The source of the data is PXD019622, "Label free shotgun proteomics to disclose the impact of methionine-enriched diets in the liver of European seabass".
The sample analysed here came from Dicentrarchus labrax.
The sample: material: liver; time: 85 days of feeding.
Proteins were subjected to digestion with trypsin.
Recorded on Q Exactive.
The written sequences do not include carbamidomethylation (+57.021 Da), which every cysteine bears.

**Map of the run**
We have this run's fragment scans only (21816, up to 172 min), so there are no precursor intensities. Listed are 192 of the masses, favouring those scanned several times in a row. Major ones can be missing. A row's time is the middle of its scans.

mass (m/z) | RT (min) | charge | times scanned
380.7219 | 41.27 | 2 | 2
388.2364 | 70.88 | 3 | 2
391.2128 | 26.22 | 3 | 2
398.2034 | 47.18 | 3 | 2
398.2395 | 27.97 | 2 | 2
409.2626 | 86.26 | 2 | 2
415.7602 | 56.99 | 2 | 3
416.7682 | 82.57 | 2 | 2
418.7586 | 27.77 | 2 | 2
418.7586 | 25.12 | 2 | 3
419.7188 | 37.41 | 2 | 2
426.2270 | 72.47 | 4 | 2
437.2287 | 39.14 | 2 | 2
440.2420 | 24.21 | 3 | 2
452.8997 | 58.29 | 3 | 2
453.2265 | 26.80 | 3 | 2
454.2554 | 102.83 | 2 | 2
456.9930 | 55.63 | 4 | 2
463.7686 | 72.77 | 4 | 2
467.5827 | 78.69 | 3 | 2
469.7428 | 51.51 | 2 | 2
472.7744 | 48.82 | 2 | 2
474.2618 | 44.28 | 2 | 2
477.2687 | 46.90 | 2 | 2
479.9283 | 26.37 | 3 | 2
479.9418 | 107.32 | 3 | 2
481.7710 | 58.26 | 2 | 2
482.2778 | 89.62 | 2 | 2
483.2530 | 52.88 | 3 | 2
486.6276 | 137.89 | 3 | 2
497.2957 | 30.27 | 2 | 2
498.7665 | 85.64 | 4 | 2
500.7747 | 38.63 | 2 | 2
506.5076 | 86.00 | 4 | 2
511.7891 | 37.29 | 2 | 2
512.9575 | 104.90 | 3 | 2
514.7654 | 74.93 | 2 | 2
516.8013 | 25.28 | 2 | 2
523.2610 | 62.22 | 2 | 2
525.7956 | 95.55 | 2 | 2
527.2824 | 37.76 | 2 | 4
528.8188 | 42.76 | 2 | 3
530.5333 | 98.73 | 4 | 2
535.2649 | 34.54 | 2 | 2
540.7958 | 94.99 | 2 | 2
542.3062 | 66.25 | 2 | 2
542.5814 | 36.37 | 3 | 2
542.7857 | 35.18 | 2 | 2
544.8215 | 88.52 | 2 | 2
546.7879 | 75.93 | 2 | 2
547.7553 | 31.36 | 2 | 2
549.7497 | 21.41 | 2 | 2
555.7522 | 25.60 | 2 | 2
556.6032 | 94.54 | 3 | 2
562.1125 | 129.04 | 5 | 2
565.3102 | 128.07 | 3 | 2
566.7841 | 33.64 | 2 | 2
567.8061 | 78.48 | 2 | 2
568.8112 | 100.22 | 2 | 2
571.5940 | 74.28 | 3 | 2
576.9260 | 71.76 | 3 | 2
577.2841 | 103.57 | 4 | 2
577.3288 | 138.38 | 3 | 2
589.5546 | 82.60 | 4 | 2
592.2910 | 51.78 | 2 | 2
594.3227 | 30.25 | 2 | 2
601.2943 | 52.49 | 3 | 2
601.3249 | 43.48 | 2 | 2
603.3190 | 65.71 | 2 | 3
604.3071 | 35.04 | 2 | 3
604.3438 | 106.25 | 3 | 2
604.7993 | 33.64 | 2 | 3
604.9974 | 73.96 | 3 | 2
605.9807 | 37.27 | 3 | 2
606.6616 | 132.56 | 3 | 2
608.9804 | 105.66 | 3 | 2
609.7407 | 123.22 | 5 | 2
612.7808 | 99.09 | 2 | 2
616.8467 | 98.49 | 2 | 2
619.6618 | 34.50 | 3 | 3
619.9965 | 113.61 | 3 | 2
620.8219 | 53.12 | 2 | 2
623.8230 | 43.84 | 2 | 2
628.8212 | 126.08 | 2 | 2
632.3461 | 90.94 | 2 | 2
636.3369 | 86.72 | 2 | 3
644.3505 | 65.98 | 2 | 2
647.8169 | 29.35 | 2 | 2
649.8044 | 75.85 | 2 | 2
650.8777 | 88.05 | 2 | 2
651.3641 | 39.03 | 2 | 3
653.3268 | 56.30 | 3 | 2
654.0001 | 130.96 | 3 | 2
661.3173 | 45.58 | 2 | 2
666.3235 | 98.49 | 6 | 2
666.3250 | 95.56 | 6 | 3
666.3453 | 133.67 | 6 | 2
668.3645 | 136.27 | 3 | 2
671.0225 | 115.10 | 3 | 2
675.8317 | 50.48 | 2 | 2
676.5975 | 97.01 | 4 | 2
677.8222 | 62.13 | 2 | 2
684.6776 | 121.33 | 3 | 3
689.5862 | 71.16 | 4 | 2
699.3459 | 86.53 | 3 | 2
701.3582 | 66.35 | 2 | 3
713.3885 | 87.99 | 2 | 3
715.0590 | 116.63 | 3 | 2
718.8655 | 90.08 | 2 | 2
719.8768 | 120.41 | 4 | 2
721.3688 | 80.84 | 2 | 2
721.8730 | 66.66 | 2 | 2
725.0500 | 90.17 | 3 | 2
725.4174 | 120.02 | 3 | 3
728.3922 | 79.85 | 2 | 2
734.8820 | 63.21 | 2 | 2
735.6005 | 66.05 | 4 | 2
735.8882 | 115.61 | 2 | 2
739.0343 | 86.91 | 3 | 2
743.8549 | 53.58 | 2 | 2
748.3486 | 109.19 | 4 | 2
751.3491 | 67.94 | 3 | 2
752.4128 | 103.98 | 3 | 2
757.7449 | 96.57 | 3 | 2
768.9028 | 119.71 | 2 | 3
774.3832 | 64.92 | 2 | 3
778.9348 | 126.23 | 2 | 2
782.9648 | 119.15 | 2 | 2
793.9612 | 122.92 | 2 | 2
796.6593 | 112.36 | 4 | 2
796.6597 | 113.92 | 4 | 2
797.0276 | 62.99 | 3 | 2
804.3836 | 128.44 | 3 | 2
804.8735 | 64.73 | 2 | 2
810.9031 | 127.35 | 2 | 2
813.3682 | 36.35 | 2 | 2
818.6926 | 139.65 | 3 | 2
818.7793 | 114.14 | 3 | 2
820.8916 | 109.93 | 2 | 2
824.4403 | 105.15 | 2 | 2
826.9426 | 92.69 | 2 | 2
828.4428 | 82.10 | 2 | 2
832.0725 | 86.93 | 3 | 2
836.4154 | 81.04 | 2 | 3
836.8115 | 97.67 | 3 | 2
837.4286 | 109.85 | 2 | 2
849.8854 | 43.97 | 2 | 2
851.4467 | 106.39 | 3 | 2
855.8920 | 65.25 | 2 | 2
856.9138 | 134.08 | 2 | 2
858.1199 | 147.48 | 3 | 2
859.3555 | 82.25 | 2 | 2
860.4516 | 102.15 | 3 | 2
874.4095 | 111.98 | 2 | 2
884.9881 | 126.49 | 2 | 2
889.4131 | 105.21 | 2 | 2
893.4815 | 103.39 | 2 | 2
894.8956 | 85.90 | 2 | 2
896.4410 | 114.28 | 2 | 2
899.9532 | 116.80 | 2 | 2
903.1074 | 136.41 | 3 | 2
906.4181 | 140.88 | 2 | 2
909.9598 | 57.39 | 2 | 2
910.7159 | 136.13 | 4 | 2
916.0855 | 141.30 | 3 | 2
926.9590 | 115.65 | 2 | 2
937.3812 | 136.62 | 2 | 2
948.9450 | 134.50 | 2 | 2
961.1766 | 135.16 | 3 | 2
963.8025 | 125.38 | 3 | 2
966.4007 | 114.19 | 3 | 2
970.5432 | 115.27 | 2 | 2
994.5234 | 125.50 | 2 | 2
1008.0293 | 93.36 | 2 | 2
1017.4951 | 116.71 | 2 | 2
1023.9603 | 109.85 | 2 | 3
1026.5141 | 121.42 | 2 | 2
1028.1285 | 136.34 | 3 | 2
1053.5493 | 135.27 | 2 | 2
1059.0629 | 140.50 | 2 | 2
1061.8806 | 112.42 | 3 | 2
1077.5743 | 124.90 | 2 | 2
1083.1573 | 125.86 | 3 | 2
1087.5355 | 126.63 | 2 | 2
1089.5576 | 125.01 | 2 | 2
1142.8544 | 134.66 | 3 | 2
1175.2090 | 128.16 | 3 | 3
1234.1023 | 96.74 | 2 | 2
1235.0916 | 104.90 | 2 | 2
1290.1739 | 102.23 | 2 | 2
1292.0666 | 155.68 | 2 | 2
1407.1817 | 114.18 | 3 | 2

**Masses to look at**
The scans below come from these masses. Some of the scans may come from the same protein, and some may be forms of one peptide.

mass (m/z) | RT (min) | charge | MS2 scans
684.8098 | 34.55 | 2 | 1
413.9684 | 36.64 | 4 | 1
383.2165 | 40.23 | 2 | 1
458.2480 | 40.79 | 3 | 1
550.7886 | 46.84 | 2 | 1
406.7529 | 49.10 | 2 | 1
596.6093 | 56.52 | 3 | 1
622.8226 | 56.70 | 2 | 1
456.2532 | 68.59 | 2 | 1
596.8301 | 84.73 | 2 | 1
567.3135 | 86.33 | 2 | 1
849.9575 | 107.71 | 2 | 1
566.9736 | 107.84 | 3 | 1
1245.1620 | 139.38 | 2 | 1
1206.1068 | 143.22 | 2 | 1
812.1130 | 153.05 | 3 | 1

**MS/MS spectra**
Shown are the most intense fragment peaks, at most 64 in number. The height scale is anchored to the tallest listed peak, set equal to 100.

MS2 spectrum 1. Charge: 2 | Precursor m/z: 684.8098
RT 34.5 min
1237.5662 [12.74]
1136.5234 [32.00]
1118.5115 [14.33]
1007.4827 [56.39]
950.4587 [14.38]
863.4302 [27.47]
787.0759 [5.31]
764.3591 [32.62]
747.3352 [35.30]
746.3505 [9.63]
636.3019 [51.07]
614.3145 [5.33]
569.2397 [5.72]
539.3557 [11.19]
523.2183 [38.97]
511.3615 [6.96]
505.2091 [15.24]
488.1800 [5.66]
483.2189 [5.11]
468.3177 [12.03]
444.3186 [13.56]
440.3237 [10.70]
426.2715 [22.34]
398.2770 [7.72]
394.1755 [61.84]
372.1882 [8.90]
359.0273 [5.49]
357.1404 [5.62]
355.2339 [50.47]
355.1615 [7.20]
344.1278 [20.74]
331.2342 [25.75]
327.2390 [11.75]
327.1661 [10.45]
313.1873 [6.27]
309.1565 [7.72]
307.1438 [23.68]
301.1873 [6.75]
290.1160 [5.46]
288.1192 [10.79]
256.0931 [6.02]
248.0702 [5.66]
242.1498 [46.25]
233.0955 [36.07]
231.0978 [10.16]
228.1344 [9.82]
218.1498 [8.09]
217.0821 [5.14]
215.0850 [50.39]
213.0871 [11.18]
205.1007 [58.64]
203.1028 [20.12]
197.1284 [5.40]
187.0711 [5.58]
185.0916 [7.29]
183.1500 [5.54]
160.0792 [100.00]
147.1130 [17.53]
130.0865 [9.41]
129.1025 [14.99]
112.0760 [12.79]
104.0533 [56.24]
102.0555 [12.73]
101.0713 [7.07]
Fragment matches: 101.0713 Imm-Q, 102.0555 Imm-E, 104.0533 Imm-M, 129.1025 y1-H2O, 130.0865 y1-NH3, 147.1130 y1, 187.0711 internal-EG, 203.1028 internal-TE-CO, 205.1007 a2, 213.0871 internal-TE-H2O, 215.0850 b2-H2O, 217.0821 internal-ES, 228.1344 internal-VQ, 231.0978 internal-TE, 233.0955 b2, 242.1498 internal-QL, 248.0702 internal-SC, 288.1192 internal-TEG, 290.1160 y2-NH3, 307.1438 y2, 344.1278 b3-H2O, 372.1882 internal-GSVQ, 394.1755 y3, 488.1800 b5-H2O, 505.2091 y4-H2O, 523.2183 y4, 636.3019 y5, 746.3505 y6-H2O, 747.3352 y6-NH3, 764.3591 y6, 863.4302 y7, 950.4587 y8, 1007.4827 y9, 1118.5115 y10-H2O, 1136.5234 y10, 1237.5662 y11
Suggested sequence: MTEGSVQLESCK, 99%
From: Putative protein-lysine deacylase ABHD14B (abhd14b, A0A8C4DBP6)

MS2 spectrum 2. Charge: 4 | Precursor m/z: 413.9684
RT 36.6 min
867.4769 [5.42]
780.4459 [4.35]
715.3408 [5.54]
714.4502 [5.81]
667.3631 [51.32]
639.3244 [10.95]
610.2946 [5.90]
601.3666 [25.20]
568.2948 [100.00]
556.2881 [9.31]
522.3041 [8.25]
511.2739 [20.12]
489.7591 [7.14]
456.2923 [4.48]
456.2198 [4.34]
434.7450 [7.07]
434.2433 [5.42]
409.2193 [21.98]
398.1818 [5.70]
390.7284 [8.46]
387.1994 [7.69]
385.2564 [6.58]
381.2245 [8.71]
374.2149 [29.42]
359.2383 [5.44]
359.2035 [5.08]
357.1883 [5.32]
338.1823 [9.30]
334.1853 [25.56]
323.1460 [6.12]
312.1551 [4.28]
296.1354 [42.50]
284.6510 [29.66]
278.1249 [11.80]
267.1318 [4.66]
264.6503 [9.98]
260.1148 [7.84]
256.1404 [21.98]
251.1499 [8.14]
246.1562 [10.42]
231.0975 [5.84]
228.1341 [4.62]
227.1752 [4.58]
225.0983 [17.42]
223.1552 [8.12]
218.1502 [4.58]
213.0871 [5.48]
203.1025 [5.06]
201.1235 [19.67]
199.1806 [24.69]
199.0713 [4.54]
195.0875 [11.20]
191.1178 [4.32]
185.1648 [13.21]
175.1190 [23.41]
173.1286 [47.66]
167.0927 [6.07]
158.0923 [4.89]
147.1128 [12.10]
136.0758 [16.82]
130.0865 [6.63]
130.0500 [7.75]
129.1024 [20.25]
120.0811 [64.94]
Fragment matches: 120.0811 Imm-F, 158.0923 y1-NH3, 167.0927 internal-GH-CO, 173.1286 internal-SL-CO, 175.1190 y1, 195.0875 internal-GH, 201.1235 internal-SL, 203.1025 internal-TE-CO, 213.0871 internal-TE-H2O, 223.1552 internal-HI-CO, 225.0983 internal-SH, 231.0975 internal-TE, 246.1562 y2, 251.1499 internal-HI, 256.1404 y4++, 278.1249 b3-H2O, 284.6510 y5++, 296.1354 b3, 323.1460 internal-GHQ, 334.1853 y6++, 338.1823 internal-SHI, 357.1883 y3-NH3, 374.2149 y3, 381.2245 a4, 390.7284 y7++, 409.2193 b4, 434.2433 y8++, 489.7591 y9-H2O++, 511.2739 y4, 556.2881 b5, 568.2948 y5, 639.3244 b6-H2O, 667.3631 y6, 780.4459 y7, 867.4769 y8
Suggested sequence: ASHIFTESLVGHQAR, 99%
From: Unconventional myosin-Ib (myo1b, A0A8C4HEV1)

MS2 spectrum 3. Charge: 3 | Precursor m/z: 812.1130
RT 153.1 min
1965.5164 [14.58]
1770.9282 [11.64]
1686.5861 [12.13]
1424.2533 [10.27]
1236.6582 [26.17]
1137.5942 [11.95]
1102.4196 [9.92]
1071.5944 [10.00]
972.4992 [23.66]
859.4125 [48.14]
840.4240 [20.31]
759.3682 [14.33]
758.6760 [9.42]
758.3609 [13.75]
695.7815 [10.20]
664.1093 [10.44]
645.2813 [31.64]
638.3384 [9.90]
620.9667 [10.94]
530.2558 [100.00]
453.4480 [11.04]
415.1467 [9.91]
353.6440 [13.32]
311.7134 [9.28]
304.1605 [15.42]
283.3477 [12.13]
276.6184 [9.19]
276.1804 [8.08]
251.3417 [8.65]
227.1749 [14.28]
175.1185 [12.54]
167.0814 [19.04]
Fragment matches: 175.1185 y1, 227.1749 internal-LL, 304.1605 y2, 530.2558 y4, 645.2813 y5, 758.3609 y6, 840.4240 b7, 859.4125 y7, 972.4992 y8, 1137.5942 b10, 1236.6582 b11
Suggested sequence: WPSDLLQPSLVILLTLDPEER, 99%
From: UMP-CMP kinase 2, mitochondrial (cmpk2, A0A8C4NXA0)

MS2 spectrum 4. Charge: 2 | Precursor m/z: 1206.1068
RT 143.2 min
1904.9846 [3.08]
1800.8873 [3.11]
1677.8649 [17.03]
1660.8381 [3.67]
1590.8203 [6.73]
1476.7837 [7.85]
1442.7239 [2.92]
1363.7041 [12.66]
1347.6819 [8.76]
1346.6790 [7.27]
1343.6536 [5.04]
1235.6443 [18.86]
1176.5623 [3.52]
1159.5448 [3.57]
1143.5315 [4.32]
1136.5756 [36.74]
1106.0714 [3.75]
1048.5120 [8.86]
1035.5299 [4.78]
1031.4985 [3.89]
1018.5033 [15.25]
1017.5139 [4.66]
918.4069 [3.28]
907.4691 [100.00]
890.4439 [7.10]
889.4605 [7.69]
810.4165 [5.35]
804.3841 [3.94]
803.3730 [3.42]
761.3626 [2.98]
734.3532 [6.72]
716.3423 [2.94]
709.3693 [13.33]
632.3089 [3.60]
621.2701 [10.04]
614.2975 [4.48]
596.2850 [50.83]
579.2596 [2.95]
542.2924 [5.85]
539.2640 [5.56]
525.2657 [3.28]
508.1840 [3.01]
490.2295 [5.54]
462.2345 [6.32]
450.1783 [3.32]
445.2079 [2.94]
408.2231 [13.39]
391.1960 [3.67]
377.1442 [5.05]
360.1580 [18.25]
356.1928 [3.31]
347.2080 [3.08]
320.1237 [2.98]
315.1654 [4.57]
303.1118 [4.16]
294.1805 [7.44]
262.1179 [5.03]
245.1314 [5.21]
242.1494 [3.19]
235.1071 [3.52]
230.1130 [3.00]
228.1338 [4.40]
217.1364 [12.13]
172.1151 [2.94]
Fragment matches: 217.1364 a2, 228.1338 internal-NL, 230.1130 internal-TQ, 242.1494 internal-LQ, 245.1314 b2, 262.1179 internal-NF, 294.1805 y2, 303.1118 internal-GMN, 315.1654 internal-LSN, 320.1237 internal-DFG, 356.1928 internal-NLQ, 360.1580 b3, 377.1442 internal-DFGG, 391.1960 y3-NH3, 408.2231 y3, 450.1783 internal-GMNF, 539.2640 y4, 579.2596 y5-NH3, 596.2850 y5, 614.2975 internal-PTIGMN, 621.2701 b6, 709.3693 y6, 716.3423 b7-H2O, 734.3532 b7, 803.3730 b8-H2O, 810.4165 y7, 889.4605 y8-H2O, 890.4439 y8-NH3, 907.4691 y8, 918.4069 b9-NH3, 1017.5139 y9-H2O, 1018.5033 y9-NH3, 1035.5299 y9, 1048.5120 b10, 1136.5756 y10, 1159.5448 b11-NH3, 1176.5623 b11, 1235.6443 y11, 1346.6790 y12-NH3, 1347.6819 y12-NH3 M+1, 1363.7041 y12, 1476.7837 y13, 1590.8203 y14, 1660.8381 y15-NH3, 1677.8649 y15, 1904.9846 y18
Suggested sequence: MLDFGGLSNLQVTQPTIGMNFK, 99%
From: Small ribosomal subunit protein eS17 (LOC127351145, A0A8C4I140)

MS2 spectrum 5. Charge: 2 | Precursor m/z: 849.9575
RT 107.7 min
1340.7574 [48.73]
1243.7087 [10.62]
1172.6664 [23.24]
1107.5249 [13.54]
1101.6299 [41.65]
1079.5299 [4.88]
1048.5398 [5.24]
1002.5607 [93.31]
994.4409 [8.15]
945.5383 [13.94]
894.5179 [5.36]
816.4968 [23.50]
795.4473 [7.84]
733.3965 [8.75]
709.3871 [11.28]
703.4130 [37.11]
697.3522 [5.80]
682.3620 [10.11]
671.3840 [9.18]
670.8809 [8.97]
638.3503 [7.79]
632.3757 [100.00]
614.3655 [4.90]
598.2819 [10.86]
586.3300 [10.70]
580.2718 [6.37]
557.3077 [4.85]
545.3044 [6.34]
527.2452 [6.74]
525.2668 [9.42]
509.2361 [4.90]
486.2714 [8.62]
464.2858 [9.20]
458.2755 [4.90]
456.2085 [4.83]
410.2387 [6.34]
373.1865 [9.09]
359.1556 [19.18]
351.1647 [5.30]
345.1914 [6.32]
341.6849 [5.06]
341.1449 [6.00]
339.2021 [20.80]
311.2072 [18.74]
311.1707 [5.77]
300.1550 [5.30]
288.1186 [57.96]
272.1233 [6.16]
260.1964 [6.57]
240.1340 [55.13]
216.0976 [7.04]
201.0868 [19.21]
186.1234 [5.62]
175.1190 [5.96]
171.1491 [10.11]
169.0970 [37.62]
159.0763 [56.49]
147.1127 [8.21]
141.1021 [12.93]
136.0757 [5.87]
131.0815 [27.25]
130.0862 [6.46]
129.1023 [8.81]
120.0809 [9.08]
Fragment matches: 120.0809 Imm-F, 129.1023 y1-H2O, 130.0862 y1-NH3, 131.0815 a2, 141.1021 internal-AP-CO, 147.1127 y1, 159.0763 b2, 169.0970 internal-AP, 201.0868 internal-AE, 240.1340 internal-APA, 260.1964 y2, 272.1233 internal-AEA, 288.1186 b3, 300.1550 internal-GEL, 311.1707 internal-APAA, 339.2021 internal-PAAV, 341.1449 b4-H2O, 359.1556 b4, 373.1865 internal-PAGF, 456.2085 b5, 464.2858 y4, 486.2714 internal-PAGFL, 509.2361 b6-H2O, 525.2668 internal-PAAVGE, 527.2452 b6, 580.2718 b7-H2O, 598.2819 b7, 632.3757 y6, 670.8809 y14++, 671.3840 y14++ M+1, 697.3522 b8, 703.4130 y7, 816.4968 y8, 945.5383 y9, 1002.5607 y10, 1101.6299 y11, 1172.6664 y12, 1243.7087 y13, 1340.7574 y14
Suggested sequence: SAEAPAAVGELAPAGFLK, 99%
From: Putative protein-lysine deacylase ABHD14B (abhd14b, A0A8C4DBP6)

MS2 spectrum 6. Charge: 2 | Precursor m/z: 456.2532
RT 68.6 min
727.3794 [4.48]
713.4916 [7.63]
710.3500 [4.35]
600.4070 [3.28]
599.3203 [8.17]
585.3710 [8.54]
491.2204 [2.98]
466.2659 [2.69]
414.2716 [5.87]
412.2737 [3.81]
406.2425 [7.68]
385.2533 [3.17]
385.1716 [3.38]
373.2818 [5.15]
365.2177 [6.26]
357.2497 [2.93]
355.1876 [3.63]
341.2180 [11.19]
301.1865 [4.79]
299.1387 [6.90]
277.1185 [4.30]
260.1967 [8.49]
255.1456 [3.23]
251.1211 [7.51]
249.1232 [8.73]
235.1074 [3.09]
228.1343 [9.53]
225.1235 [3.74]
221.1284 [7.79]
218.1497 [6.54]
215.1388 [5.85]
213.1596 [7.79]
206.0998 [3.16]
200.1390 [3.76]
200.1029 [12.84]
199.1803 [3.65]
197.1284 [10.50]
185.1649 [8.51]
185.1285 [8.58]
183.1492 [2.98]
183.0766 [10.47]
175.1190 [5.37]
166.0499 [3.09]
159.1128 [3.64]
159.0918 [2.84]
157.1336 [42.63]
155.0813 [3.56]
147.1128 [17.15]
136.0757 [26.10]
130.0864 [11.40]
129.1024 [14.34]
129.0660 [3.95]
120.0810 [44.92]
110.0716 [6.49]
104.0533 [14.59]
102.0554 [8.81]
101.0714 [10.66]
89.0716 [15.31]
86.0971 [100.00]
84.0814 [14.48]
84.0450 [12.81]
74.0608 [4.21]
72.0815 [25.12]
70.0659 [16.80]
Fragment matches: 84.0450 Imm-Q-NH3, 84.0814 Imm-K-NH3, 86.0971 Imm-L/I, 101.0714 Imm-Q, 120.0810 Imm-F, 129.1024 y1-H2O, 130.0864 y1-NH3, 147.1128 y1, 157.1336 a2, 185.1285 b2, 200.1390 y2-H2O, 218.1497 y2, 355.1876 y6-H2O++, 365.2177 y3, 599.3203 y5, 710.3500 y6-NH3, 727.3794 y6
Suggested sequence: ALQSFFAK, 98%
From: Carboxypeptidase (A0A8C4EZM3)

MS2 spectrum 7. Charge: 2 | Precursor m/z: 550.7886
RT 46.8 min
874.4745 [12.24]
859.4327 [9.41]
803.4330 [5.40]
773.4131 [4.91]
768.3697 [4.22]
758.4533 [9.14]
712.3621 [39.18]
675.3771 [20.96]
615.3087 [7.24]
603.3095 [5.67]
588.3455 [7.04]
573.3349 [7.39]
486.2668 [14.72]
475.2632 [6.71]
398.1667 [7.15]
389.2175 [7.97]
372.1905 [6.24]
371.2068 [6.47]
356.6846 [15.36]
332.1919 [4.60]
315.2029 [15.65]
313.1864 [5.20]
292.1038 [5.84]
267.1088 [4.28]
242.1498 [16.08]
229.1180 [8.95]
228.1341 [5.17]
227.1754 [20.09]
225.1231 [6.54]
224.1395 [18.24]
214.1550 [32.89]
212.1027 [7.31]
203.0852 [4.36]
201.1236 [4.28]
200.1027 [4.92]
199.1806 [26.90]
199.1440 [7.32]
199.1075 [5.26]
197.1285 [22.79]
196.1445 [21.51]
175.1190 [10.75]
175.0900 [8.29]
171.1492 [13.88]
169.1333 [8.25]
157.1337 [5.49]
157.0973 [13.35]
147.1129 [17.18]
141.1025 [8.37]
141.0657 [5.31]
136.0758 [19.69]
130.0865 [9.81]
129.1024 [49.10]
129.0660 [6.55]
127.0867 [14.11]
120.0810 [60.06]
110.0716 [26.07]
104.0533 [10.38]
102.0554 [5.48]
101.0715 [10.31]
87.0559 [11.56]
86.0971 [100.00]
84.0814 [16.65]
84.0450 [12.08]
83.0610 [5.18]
Fragment matches: 84.0450 Imm-E-H2O, 84.0814 Imm-K-NH3, 86.0971 Imm-L/I, 87.0559 Imm-N, 101.0715 a1, 102.0554 Imm-E, 120.0810 Imm-F, 129.1024 y1-H2O, 130.0865 y1-NH3, 147.1129 y1, 201.1236 y2-NH3, 212.1027 internal-NP, 214.1550 a2, 224.1395 b2-H2O, 225.1231 b2-NH3, 242.1498 b2, 315.2029 y3, 356.6846 y7++, 371.2068 b3-H2O, 372.1905 b3-NH3, 389.2175 b3, 398.1667 internal-PEGN, 486.2668 b4, 615.3087 b5, 712.3621 y7, 768.3697 b7-H2O, 859.4327 y8
Suggested sequence: QLFPEGNPAK, 99%
From: Unconventional myosin-Ib (myo1b, A0A8C4HEV1)

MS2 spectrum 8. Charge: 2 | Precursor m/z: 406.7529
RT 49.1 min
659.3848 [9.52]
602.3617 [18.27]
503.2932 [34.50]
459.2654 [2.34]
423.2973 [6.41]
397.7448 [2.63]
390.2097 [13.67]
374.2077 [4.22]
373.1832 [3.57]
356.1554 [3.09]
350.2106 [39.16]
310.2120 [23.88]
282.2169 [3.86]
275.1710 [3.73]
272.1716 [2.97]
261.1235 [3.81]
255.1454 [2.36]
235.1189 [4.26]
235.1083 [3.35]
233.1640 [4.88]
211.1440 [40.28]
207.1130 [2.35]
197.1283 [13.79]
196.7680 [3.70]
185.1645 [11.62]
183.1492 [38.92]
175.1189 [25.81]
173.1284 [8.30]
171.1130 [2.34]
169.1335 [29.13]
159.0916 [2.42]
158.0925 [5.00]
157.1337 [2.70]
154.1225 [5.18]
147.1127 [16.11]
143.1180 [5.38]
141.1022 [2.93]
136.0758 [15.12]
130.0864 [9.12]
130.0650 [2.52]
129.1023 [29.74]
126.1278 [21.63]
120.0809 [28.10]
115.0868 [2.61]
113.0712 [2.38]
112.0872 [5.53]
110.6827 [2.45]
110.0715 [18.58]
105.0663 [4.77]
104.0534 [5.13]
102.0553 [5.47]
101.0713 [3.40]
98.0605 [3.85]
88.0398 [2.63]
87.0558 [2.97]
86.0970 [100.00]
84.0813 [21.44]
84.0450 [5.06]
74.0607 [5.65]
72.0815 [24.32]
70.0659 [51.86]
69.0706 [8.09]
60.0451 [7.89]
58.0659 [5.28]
Fragment matches: 60.0451 Imm-S, 70.0659 Imm-P, 72.0815 Imm-V, 84.0450 Imm-Q-NH3, 86.0970 Imm-L/I, 101.0713 Imm-Q, 112.0872 Imm-R-NH3, 158.0925 y1-NH3, 175.1189 y1, 183.1492 a2, 211.1440 b2, 282.2169 a3, 310.2120 b3, 373.1832 y3-NH3, 390.2097 y3, 397.7448 precursor-H2O++, 423.2973 b4, 503.2932 y4, 602.3617 y5
Suggested sequence: PLVLSQR, 30%

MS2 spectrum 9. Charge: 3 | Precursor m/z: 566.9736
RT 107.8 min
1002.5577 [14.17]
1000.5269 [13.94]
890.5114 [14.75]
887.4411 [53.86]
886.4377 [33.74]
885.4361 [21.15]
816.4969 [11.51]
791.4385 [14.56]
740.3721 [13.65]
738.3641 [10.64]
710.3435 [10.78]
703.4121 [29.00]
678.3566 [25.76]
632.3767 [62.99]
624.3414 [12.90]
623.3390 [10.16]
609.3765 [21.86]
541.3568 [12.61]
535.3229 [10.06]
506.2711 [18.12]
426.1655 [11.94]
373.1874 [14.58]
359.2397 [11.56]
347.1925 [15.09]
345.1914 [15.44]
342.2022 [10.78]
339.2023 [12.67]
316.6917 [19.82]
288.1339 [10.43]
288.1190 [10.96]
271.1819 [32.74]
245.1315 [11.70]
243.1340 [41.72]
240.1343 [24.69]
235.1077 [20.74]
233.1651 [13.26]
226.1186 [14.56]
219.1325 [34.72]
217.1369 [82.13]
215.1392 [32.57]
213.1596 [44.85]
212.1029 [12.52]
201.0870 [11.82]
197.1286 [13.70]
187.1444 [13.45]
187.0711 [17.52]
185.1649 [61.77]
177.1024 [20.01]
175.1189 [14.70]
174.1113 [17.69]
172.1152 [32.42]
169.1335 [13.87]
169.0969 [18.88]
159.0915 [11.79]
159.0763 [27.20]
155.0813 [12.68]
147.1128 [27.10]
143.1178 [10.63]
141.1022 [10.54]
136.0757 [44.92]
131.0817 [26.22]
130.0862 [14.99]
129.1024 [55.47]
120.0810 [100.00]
Same neutral mass as scan 5, in a different charge state and at about the same time. The peaks in common include scan 5's b2, b3, y1, y6, y7, y8 and y10.
Fragment matches: 120.0810 Imm-F, 129.1024 y1-H2O, 130.0862 y1-NH3, 131.0817 a2, 147.1128 y1, 159.0763 b2, 226.1186 internal-PAG, 240.1343 internal-APA, 288.1190 b3, 316.6917 y6++, 339.2023 internal-PAAV, 373.1874 internal-PAGF, 535.3229 y5, 632.3767 y6, 703.4121 y7, 816.4969 y8, 1002.5577 y10
Suggested sequence: SAEAPAAVGELAPAGFLK, 90%
From: Putative protein-lysine deacylase ABHD14B (abhd14b, A0A8C4DBP6)

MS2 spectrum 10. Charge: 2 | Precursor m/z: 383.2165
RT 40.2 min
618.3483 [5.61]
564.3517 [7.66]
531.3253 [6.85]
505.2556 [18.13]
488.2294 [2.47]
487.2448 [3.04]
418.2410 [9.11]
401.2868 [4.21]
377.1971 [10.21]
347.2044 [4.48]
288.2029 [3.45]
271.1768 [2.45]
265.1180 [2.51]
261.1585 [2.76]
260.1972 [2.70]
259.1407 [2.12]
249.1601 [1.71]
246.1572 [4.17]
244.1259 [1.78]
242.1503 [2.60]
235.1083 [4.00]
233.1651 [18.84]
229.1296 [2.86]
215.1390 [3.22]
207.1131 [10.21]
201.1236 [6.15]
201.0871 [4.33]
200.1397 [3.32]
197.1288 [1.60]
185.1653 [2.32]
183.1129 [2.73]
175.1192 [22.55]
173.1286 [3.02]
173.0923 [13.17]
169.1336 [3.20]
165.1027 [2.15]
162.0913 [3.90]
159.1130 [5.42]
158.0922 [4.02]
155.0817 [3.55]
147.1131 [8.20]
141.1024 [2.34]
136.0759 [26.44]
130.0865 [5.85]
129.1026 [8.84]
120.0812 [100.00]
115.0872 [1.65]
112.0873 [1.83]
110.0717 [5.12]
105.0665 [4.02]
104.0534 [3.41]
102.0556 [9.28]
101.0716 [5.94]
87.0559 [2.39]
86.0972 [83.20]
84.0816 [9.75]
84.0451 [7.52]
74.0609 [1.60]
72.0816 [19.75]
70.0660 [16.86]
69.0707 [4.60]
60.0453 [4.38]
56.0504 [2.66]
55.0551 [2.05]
Fragment matches: 60.0453 Imm-S, 74.0609 Imm-T, 86.0972 Imm-L/I, 112.0873 Imm-R-NH3, 120.0812 Imm-F, 155.0817 internal-AT-H2O, 158.0922 y1-NH3, 173.0923 internal-AT, 173.1286 internal-SL-CO, 175.1192 y1, 183.1129 internal-SL-H2O, 201.1236 internal-SL, 207.1131 a2, 235.1083 b2, 259.1407 y2-NH3, 347.2044 y3, 418.2410 y4, 531.3253 y5
Suggested sequence: FSLAATR, 98%
From: Tropomodulin 2 (tmod2, A0A8C4IL84)

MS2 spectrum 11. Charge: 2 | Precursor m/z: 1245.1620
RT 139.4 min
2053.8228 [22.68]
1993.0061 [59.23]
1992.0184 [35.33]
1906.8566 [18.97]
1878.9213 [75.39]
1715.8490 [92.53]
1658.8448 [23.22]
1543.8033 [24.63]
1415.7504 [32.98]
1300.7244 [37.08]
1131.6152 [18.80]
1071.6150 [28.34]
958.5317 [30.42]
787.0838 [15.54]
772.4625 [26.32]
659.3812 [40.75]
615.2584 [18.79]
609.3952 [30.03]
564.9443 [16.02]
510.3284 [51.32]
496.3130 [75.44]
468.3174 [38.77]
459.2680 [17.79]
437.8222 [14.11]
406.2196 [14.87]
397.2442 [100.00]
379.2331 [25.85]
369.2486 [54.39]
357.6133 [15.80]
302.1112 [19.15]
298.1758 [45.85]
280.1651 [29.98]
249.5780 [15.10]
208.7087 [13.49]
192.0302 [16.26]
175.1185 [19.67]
Fragment matches: 175.1185 y1, 280.1651 internal-PSL-H2O, 298.1758 internal-PSL, 369.2486 a4, 379.2331 b4-H2O, 397.2442 b4, 459.2680 y4, 468.3174 a5, 496.3130 b5, 510.3284 internal-PSLVI, 609.3952 b6, 659.3812 y6, 772.4625 b7, 958.5317 y9, 1071.6150 y10, 1300.7244 y12, 1415.7504 y13, 1543.8033 y14, 1658.8448 y15, 1715.8490 b16, 1878.9213 y17, 1992.0184 y18, 1993.0061 y18 M+1
Suggested sequence: VPSLVIYGDQDTQLGEISLGNLR as its M+2 isotope, 99%
From: Putative protein-lysine deacylase ABHD14B (abhd14b, A0A8C4DBP6)

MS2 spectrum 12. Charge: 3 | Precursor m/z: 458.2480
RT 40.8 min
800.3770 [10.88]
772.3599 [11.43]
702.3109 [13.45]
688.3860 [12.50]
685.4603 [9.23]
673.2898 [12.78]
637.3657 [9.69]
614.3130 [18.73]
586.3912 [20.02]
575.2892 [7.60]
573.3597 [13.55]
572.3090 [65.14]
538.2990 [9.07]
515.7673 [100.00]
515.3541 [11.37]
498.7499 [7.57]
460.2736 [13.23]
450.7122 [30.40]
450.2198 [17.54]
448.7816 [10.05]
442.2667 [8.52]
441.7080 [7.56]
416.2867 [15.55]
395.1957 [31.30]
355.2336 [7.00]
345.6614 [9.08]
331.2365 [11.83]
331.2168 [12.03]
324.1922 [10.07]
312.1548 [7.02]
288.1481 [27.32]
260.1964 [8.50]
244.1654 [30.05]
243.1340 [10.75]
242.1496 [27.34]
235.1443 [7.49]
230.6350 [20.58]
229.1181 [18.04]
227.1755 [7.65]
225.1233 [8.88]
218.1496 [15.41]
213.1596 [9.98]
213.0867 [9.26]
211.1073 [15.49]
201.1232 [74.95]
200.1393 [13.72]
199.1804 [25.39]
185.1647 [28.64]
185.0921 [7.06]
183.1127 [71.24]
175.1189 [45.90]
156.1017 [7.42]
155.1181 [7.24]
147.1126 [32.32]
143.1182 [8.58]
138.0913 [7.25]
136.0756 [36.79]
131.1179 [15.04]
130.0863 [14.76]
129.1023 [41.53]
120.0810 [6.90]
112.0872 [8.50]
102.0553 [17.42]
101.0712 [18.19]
Fragment matches: 101.0712 Imm-Q, 102.0553 Imm-E, 129.1023 y1-H2O, 130.0863 y1-NH3, 147.1126 y1, 200.1393 y2-H2O, 201.1232 y2-NH3, 218.1496 y2, 331.2365 y3, 442.2667 y4-H2O, 460.2736 y4, 573.3597 y5, 614.3130 b5, 688.3860 y6, 800.3770 b7
Suggested sequence: KLQEDADLELAK, 99%
From: Eukaryotic translation initiation factor 3 subunit J (EIF3J, A0A8C4HWV0)

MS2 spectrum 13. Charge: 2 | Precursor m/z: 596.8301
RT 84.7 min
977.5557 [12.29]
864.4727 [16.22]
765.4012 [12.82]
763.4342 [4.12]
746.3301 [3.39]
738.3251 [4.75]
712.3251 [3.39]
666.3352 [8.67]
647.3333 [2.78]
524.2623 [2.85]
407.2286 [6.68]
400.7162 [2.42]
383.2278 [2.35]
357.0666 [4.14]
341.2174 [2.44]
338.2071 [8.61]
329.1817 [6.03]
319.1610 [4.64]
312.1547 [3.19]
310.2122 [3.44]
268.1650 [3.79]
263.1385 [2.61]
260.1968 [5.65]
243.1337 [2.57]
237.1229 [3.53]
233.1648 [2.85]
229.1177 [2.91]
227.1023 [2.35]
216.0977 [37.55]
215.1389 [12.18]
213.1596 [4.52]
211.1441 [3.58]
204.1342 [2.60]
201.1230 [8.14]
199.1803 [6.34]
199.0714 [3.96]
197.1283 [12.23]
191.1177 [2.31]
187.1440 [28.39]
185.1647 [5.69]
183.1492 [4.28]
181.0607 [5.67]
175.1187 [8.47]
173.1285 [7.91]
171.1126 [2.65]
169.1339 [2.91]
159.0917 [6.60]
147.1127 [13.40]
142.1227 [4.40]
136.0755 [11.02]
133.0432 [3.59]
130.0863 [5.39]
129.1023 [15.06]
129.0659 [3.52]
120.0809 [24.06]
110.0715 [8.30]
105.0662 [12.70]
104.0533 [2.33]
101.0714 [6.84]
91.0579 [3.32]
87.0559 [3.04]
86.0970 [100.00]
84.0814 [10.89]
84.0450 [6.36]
Fragment matches: 84.0450 Imm-Q-NH3, 86.0970 Imm-L/I, 101.0714 Imm-Q, 136.0755 Imm-Y, 159.0917 Imm-W, 171.1126 internal-VA, 175.1187 y1, 185.1647 internal-IV-CO, 199.0714 b2-NH3, 213.1596 internal-IV, 216.0977 b2, 312.1547 b3-NH3, 329.1817 b3, 341.2174 internal-QIV, 524.2623 y3, 666.3352 y5, 765.4012 y6, 864.4727 y7, 977.5557 y8
Suggested sequence: SQIVVAAWYR, 99%
From: Unconventional myosin-Ib (myo1b, A0A8C4HEV1)

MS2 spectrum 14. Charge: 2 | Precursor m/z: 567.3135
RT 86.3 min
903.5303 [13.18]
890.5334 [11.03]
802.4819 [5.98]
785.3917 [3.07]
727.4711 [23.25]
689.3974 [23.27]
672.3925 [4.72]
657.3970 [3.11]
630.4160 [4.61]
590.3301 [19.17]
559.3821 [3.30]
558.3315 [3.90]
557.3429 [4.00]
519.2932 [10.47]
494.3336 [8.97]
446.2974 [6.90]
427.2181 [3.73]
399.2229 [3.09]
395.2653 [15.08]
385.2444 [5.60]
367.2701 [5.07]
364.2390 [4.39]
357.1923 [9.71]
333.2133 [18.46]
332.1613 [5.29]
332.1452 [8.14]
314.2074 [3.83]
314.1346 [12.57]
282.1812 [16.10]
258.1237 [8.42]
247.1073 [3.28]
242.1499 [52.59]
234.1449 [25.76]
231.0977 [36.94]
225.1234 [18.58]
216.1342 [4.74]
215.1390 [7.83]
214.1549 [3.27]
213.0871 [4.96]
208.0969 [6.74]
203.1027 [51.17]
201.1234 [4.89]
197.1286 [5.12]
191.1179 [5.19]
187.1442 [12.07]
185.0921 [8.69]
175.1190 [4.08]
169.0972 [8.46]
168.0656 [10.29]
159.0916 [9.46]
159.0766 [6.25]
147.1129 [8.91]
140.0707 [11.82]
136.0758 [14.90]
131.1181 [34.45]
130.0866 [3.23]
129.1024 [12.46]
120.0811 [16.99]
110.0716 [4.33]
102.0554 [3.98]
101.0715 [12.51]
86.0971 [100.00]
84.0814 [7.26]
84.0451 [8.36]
Fragment matches: 84.0451 Imm-E-H2O, 84.0814 Imm-K-NH3, 86.0971 Imm-L/I, 102.0554 Imm-E, 129.1024 y1-H2O, 130.0866 y1-NH3, 147.1129 y1, 159.0916 Imm-W, 187.1442 internal-TL-CO, 197.1286 internal-TL-H2O, 203.1027 a2, 213.0871 b2-H2O, 215.1390 internal-TL, 216.1342 y2-H2O, 231.0977 b2, 234.1449 y2, 258.1237 internal-AW, 314.1346 b3-H2O, 314.2074 internal-TLV, 332.1452 b3, 333.2133 y3, 357.1923 internal-VAW, 385.2444 internal-TLVA, 427.2181 b4-H2O, 519.2932 y4, 590.3301 y5, 689.3974 y6, 802.4819 y7, 903.5303 y8
Suggested sequence: TETLVAWVSK, 99%
From: Fumarylacetoacetate hydrolase domain containing 2A (A0A8C4IHH5)

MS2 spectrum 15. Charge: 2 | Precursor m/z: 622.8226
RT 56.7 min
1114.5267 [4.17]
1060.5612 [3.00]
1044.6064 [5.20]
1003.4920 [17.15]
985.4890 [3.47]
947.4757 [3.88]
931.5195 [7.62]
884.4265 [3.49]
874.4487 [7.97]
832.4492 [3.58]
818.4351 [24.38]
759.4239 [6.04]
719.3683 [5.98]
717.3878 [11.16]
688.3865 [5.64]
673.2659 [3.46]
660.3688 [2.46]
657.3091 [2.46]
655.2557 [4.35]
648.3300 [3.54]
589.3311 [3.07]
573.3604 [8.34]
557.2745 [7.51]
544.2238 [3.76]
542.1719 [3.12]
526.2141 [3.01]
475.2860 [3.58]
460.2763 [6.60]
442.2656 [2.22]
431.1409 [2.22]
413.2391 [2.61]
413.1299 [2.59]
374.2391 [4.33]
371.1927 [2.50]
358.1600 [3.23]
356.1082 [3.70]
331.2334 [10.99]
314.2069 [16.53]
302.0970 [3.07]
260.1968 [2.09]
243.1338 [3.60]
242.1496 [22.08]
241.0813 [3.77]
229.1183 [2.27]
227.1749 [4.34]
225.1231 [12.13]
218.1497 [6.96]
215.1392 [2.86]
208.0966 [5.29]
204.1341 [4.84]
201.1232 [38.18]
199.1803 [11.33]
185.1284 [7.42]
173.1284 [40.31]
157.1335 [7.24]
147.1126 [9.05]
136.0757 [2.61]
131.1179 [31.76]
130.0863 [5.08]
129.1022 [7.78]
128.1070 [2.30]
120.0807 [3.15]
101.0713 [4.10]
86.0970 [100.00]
Against scan 12, the neutral mass is about 128.09 Da lighter. The peaks in common include scan 12's y1, y2, y3, y4, y5 and y6.
Fragment matches: 86.0970 Imm-L/I, 101.0713 Imm-Q, 129.1022 y1-H2O, 130.0863 y1-NH3, 147.1126 y1, 157.1335 internal-LA-CO, 185.1284 internal-LA, 201.1232 y2-NH3, 215.1392 internal-LE-CO, 218.1497 y2, 225.1231 b2-NH3, 229.1183 internal-DL, 242.1496 b2, 243.1338 internal-LE, 302.0970 internal-DAD, 314.2069 y3-NH3, 331.2334 y3, 358.1600 internal-DLE, 371.1927 b3, 431.1409 internal-EDAD, 442.2656 y4-H2O, 460.2763 y4, 557.2745 y10-H2O++, 573.3604 y5, 655.2557 b6-NH3, 688.3865 y6, 759.4239 y7, 874.4487 y8, 985.4890 y9-H2O, 1003.4920 y9, 1114.5267 y10-NH3
Suggested sequence: LQEDADLELAK, 99%
From: Eukaryotic translation initiation factor 3 subunit J (EIF3J, A0A8C4HWV0)
Looks chimeric with: TVLITGANTGIGK/2 at m/z 622.86, with 204.1341 y2, 374.2391 y4, 475.2860 y5, 589.3311 y6, 660.3688 y7, 717.3878 y8, 818.4351 y9, 931.5195 y10, 1044.6064 y11

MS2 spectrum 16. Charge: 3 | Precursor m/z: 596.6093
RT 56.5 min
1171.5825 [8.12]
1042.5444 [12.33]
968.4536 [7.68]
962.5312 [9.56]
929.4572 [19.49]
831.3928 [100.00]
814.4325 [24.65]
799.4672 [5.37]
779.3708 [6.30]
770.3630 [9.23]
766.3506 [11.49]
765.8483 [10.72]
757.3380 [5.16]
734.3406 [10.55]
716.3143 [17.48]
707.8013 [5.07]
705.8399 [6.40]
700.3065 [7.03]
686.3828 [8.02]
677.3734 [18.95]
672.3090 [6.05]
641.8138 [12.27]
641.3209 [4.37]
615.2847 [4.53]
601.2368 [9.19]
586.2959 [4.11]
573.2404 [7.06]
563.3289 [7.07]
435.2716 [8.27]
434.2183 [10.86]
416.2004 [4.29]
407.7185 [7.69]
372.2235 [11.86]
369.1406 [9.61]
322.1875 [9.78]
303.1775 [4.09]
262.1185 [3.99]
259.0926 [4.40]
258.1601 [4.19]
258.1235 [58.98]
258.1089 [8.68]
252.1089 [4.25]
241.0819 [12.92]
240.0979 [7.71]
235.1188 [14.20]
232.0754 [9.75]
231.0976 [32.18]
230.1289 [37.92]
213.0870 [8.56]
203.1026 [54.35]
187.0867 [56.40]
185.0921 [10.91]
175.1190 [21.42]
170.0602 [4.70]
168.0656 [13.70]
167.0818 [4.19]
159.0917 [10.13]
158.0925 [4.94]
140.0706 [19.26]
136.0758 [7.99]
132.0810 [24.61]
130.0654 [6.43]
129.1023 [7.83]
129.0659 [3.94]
Fragment matches: 158.0925 y1-NH3, 175.1190 y1, 203.1026 a2, 213.0870 b2-H2O, 231.0976 b2, 322.1875 y2, 407.7185 y6++, 435.2716 y3, 563.3289 y4, 586.2959 y9++, 641.3209 y10-H2O++, 641.8138 y10-NH3++, 677.3734 y5, 705.8399 y11-H2O++, 770.3630 y12-H2O++, 779.3708 y12++, 814.4325 y6, 929.4572 y7, 1042.5444 y8, 1171.5825 y9
Suggested sequence: TEEEQELDHNQLFR, 99%
From: UMP-CMP kinase 2, mitochondrial (cmpk2, A0A8C4NXA0)

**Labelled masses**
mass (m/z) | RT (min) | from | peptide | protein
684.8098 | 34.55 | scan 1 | MTEGSVQLESCK | abhd14b
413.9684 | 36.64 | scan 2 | ASHIFTESLVGHQAR | myo1b
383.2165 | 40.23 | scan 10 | FSLAATR | tmod2
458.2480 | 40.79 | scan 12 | KLQEDADLELAK | EIF3J
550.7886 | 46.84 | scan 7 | QLFPEGNPAK | myo1b
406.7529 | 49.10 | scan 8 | PLVLSQR (only a guess) | -
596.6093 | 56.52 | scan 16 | TEEEQELDHNQLFR | cmpk2
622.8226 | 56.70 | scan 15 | LQEDADLELAK | EIF3J
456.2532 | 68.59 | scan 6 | ALQSFFAK | Carboxypeptidase (A0A8C4EZM3)
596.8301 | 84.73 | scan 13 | SQIVVAAWYR | myo1b
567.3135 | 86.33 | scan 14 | TETLVAWVSK | Fumarylacetoacetate hydrolase domain containing 2A (A0A8C4IHH5)
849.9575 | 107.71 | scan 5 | SAEAPAAVGELAPAGFLK | abhd14b
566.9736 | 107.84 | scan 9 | SAEAPAAVGELAPAGFLK | abhd14b
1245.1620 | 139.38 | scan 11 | VPSLVIYGDQDTQLGEISLGNLR as its M+2 isotope | abhd14b
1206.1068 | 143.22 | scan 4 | MLDFGGLSNLQVTQPTIGMNFK | Small ribosomal subunit protein eS17 (A0A8C4I140)
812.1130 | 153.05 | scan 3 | WPSDLLQPSLVILLTLDPEER | cmpk2

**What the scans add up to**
- Scans 1, 5, 9 and 11: 3 peptides of Putative protein-lysine deacylase ABHD14B (abhd14b, A0A8C4DBP6). These scans cover residues 6-17, 78-95 and 153-175 of its 211 residues.
- Scans 2, 7 and 13: 3 peptides of Unconventional myosin-Ib (myo1b, A0A8C4HEV1). These scans cover residues 549-558, 600-614 and 727-736 of its 1166 residues.
- Scans 3 and 16: 2 peptides of UMP-CMP kinase 2, mitochondrial (cmpk2, A0A8C4NXA0). These scans cover residues 333-353 and 365-378 of its 419 residues.
- Scans 12 and 15: 2 peptides of Eukaryotic translation initiation factor 3 subunit J (EIF3J, A0A8C4HWV0). These scans cover residues 112-123 of its 250 residues.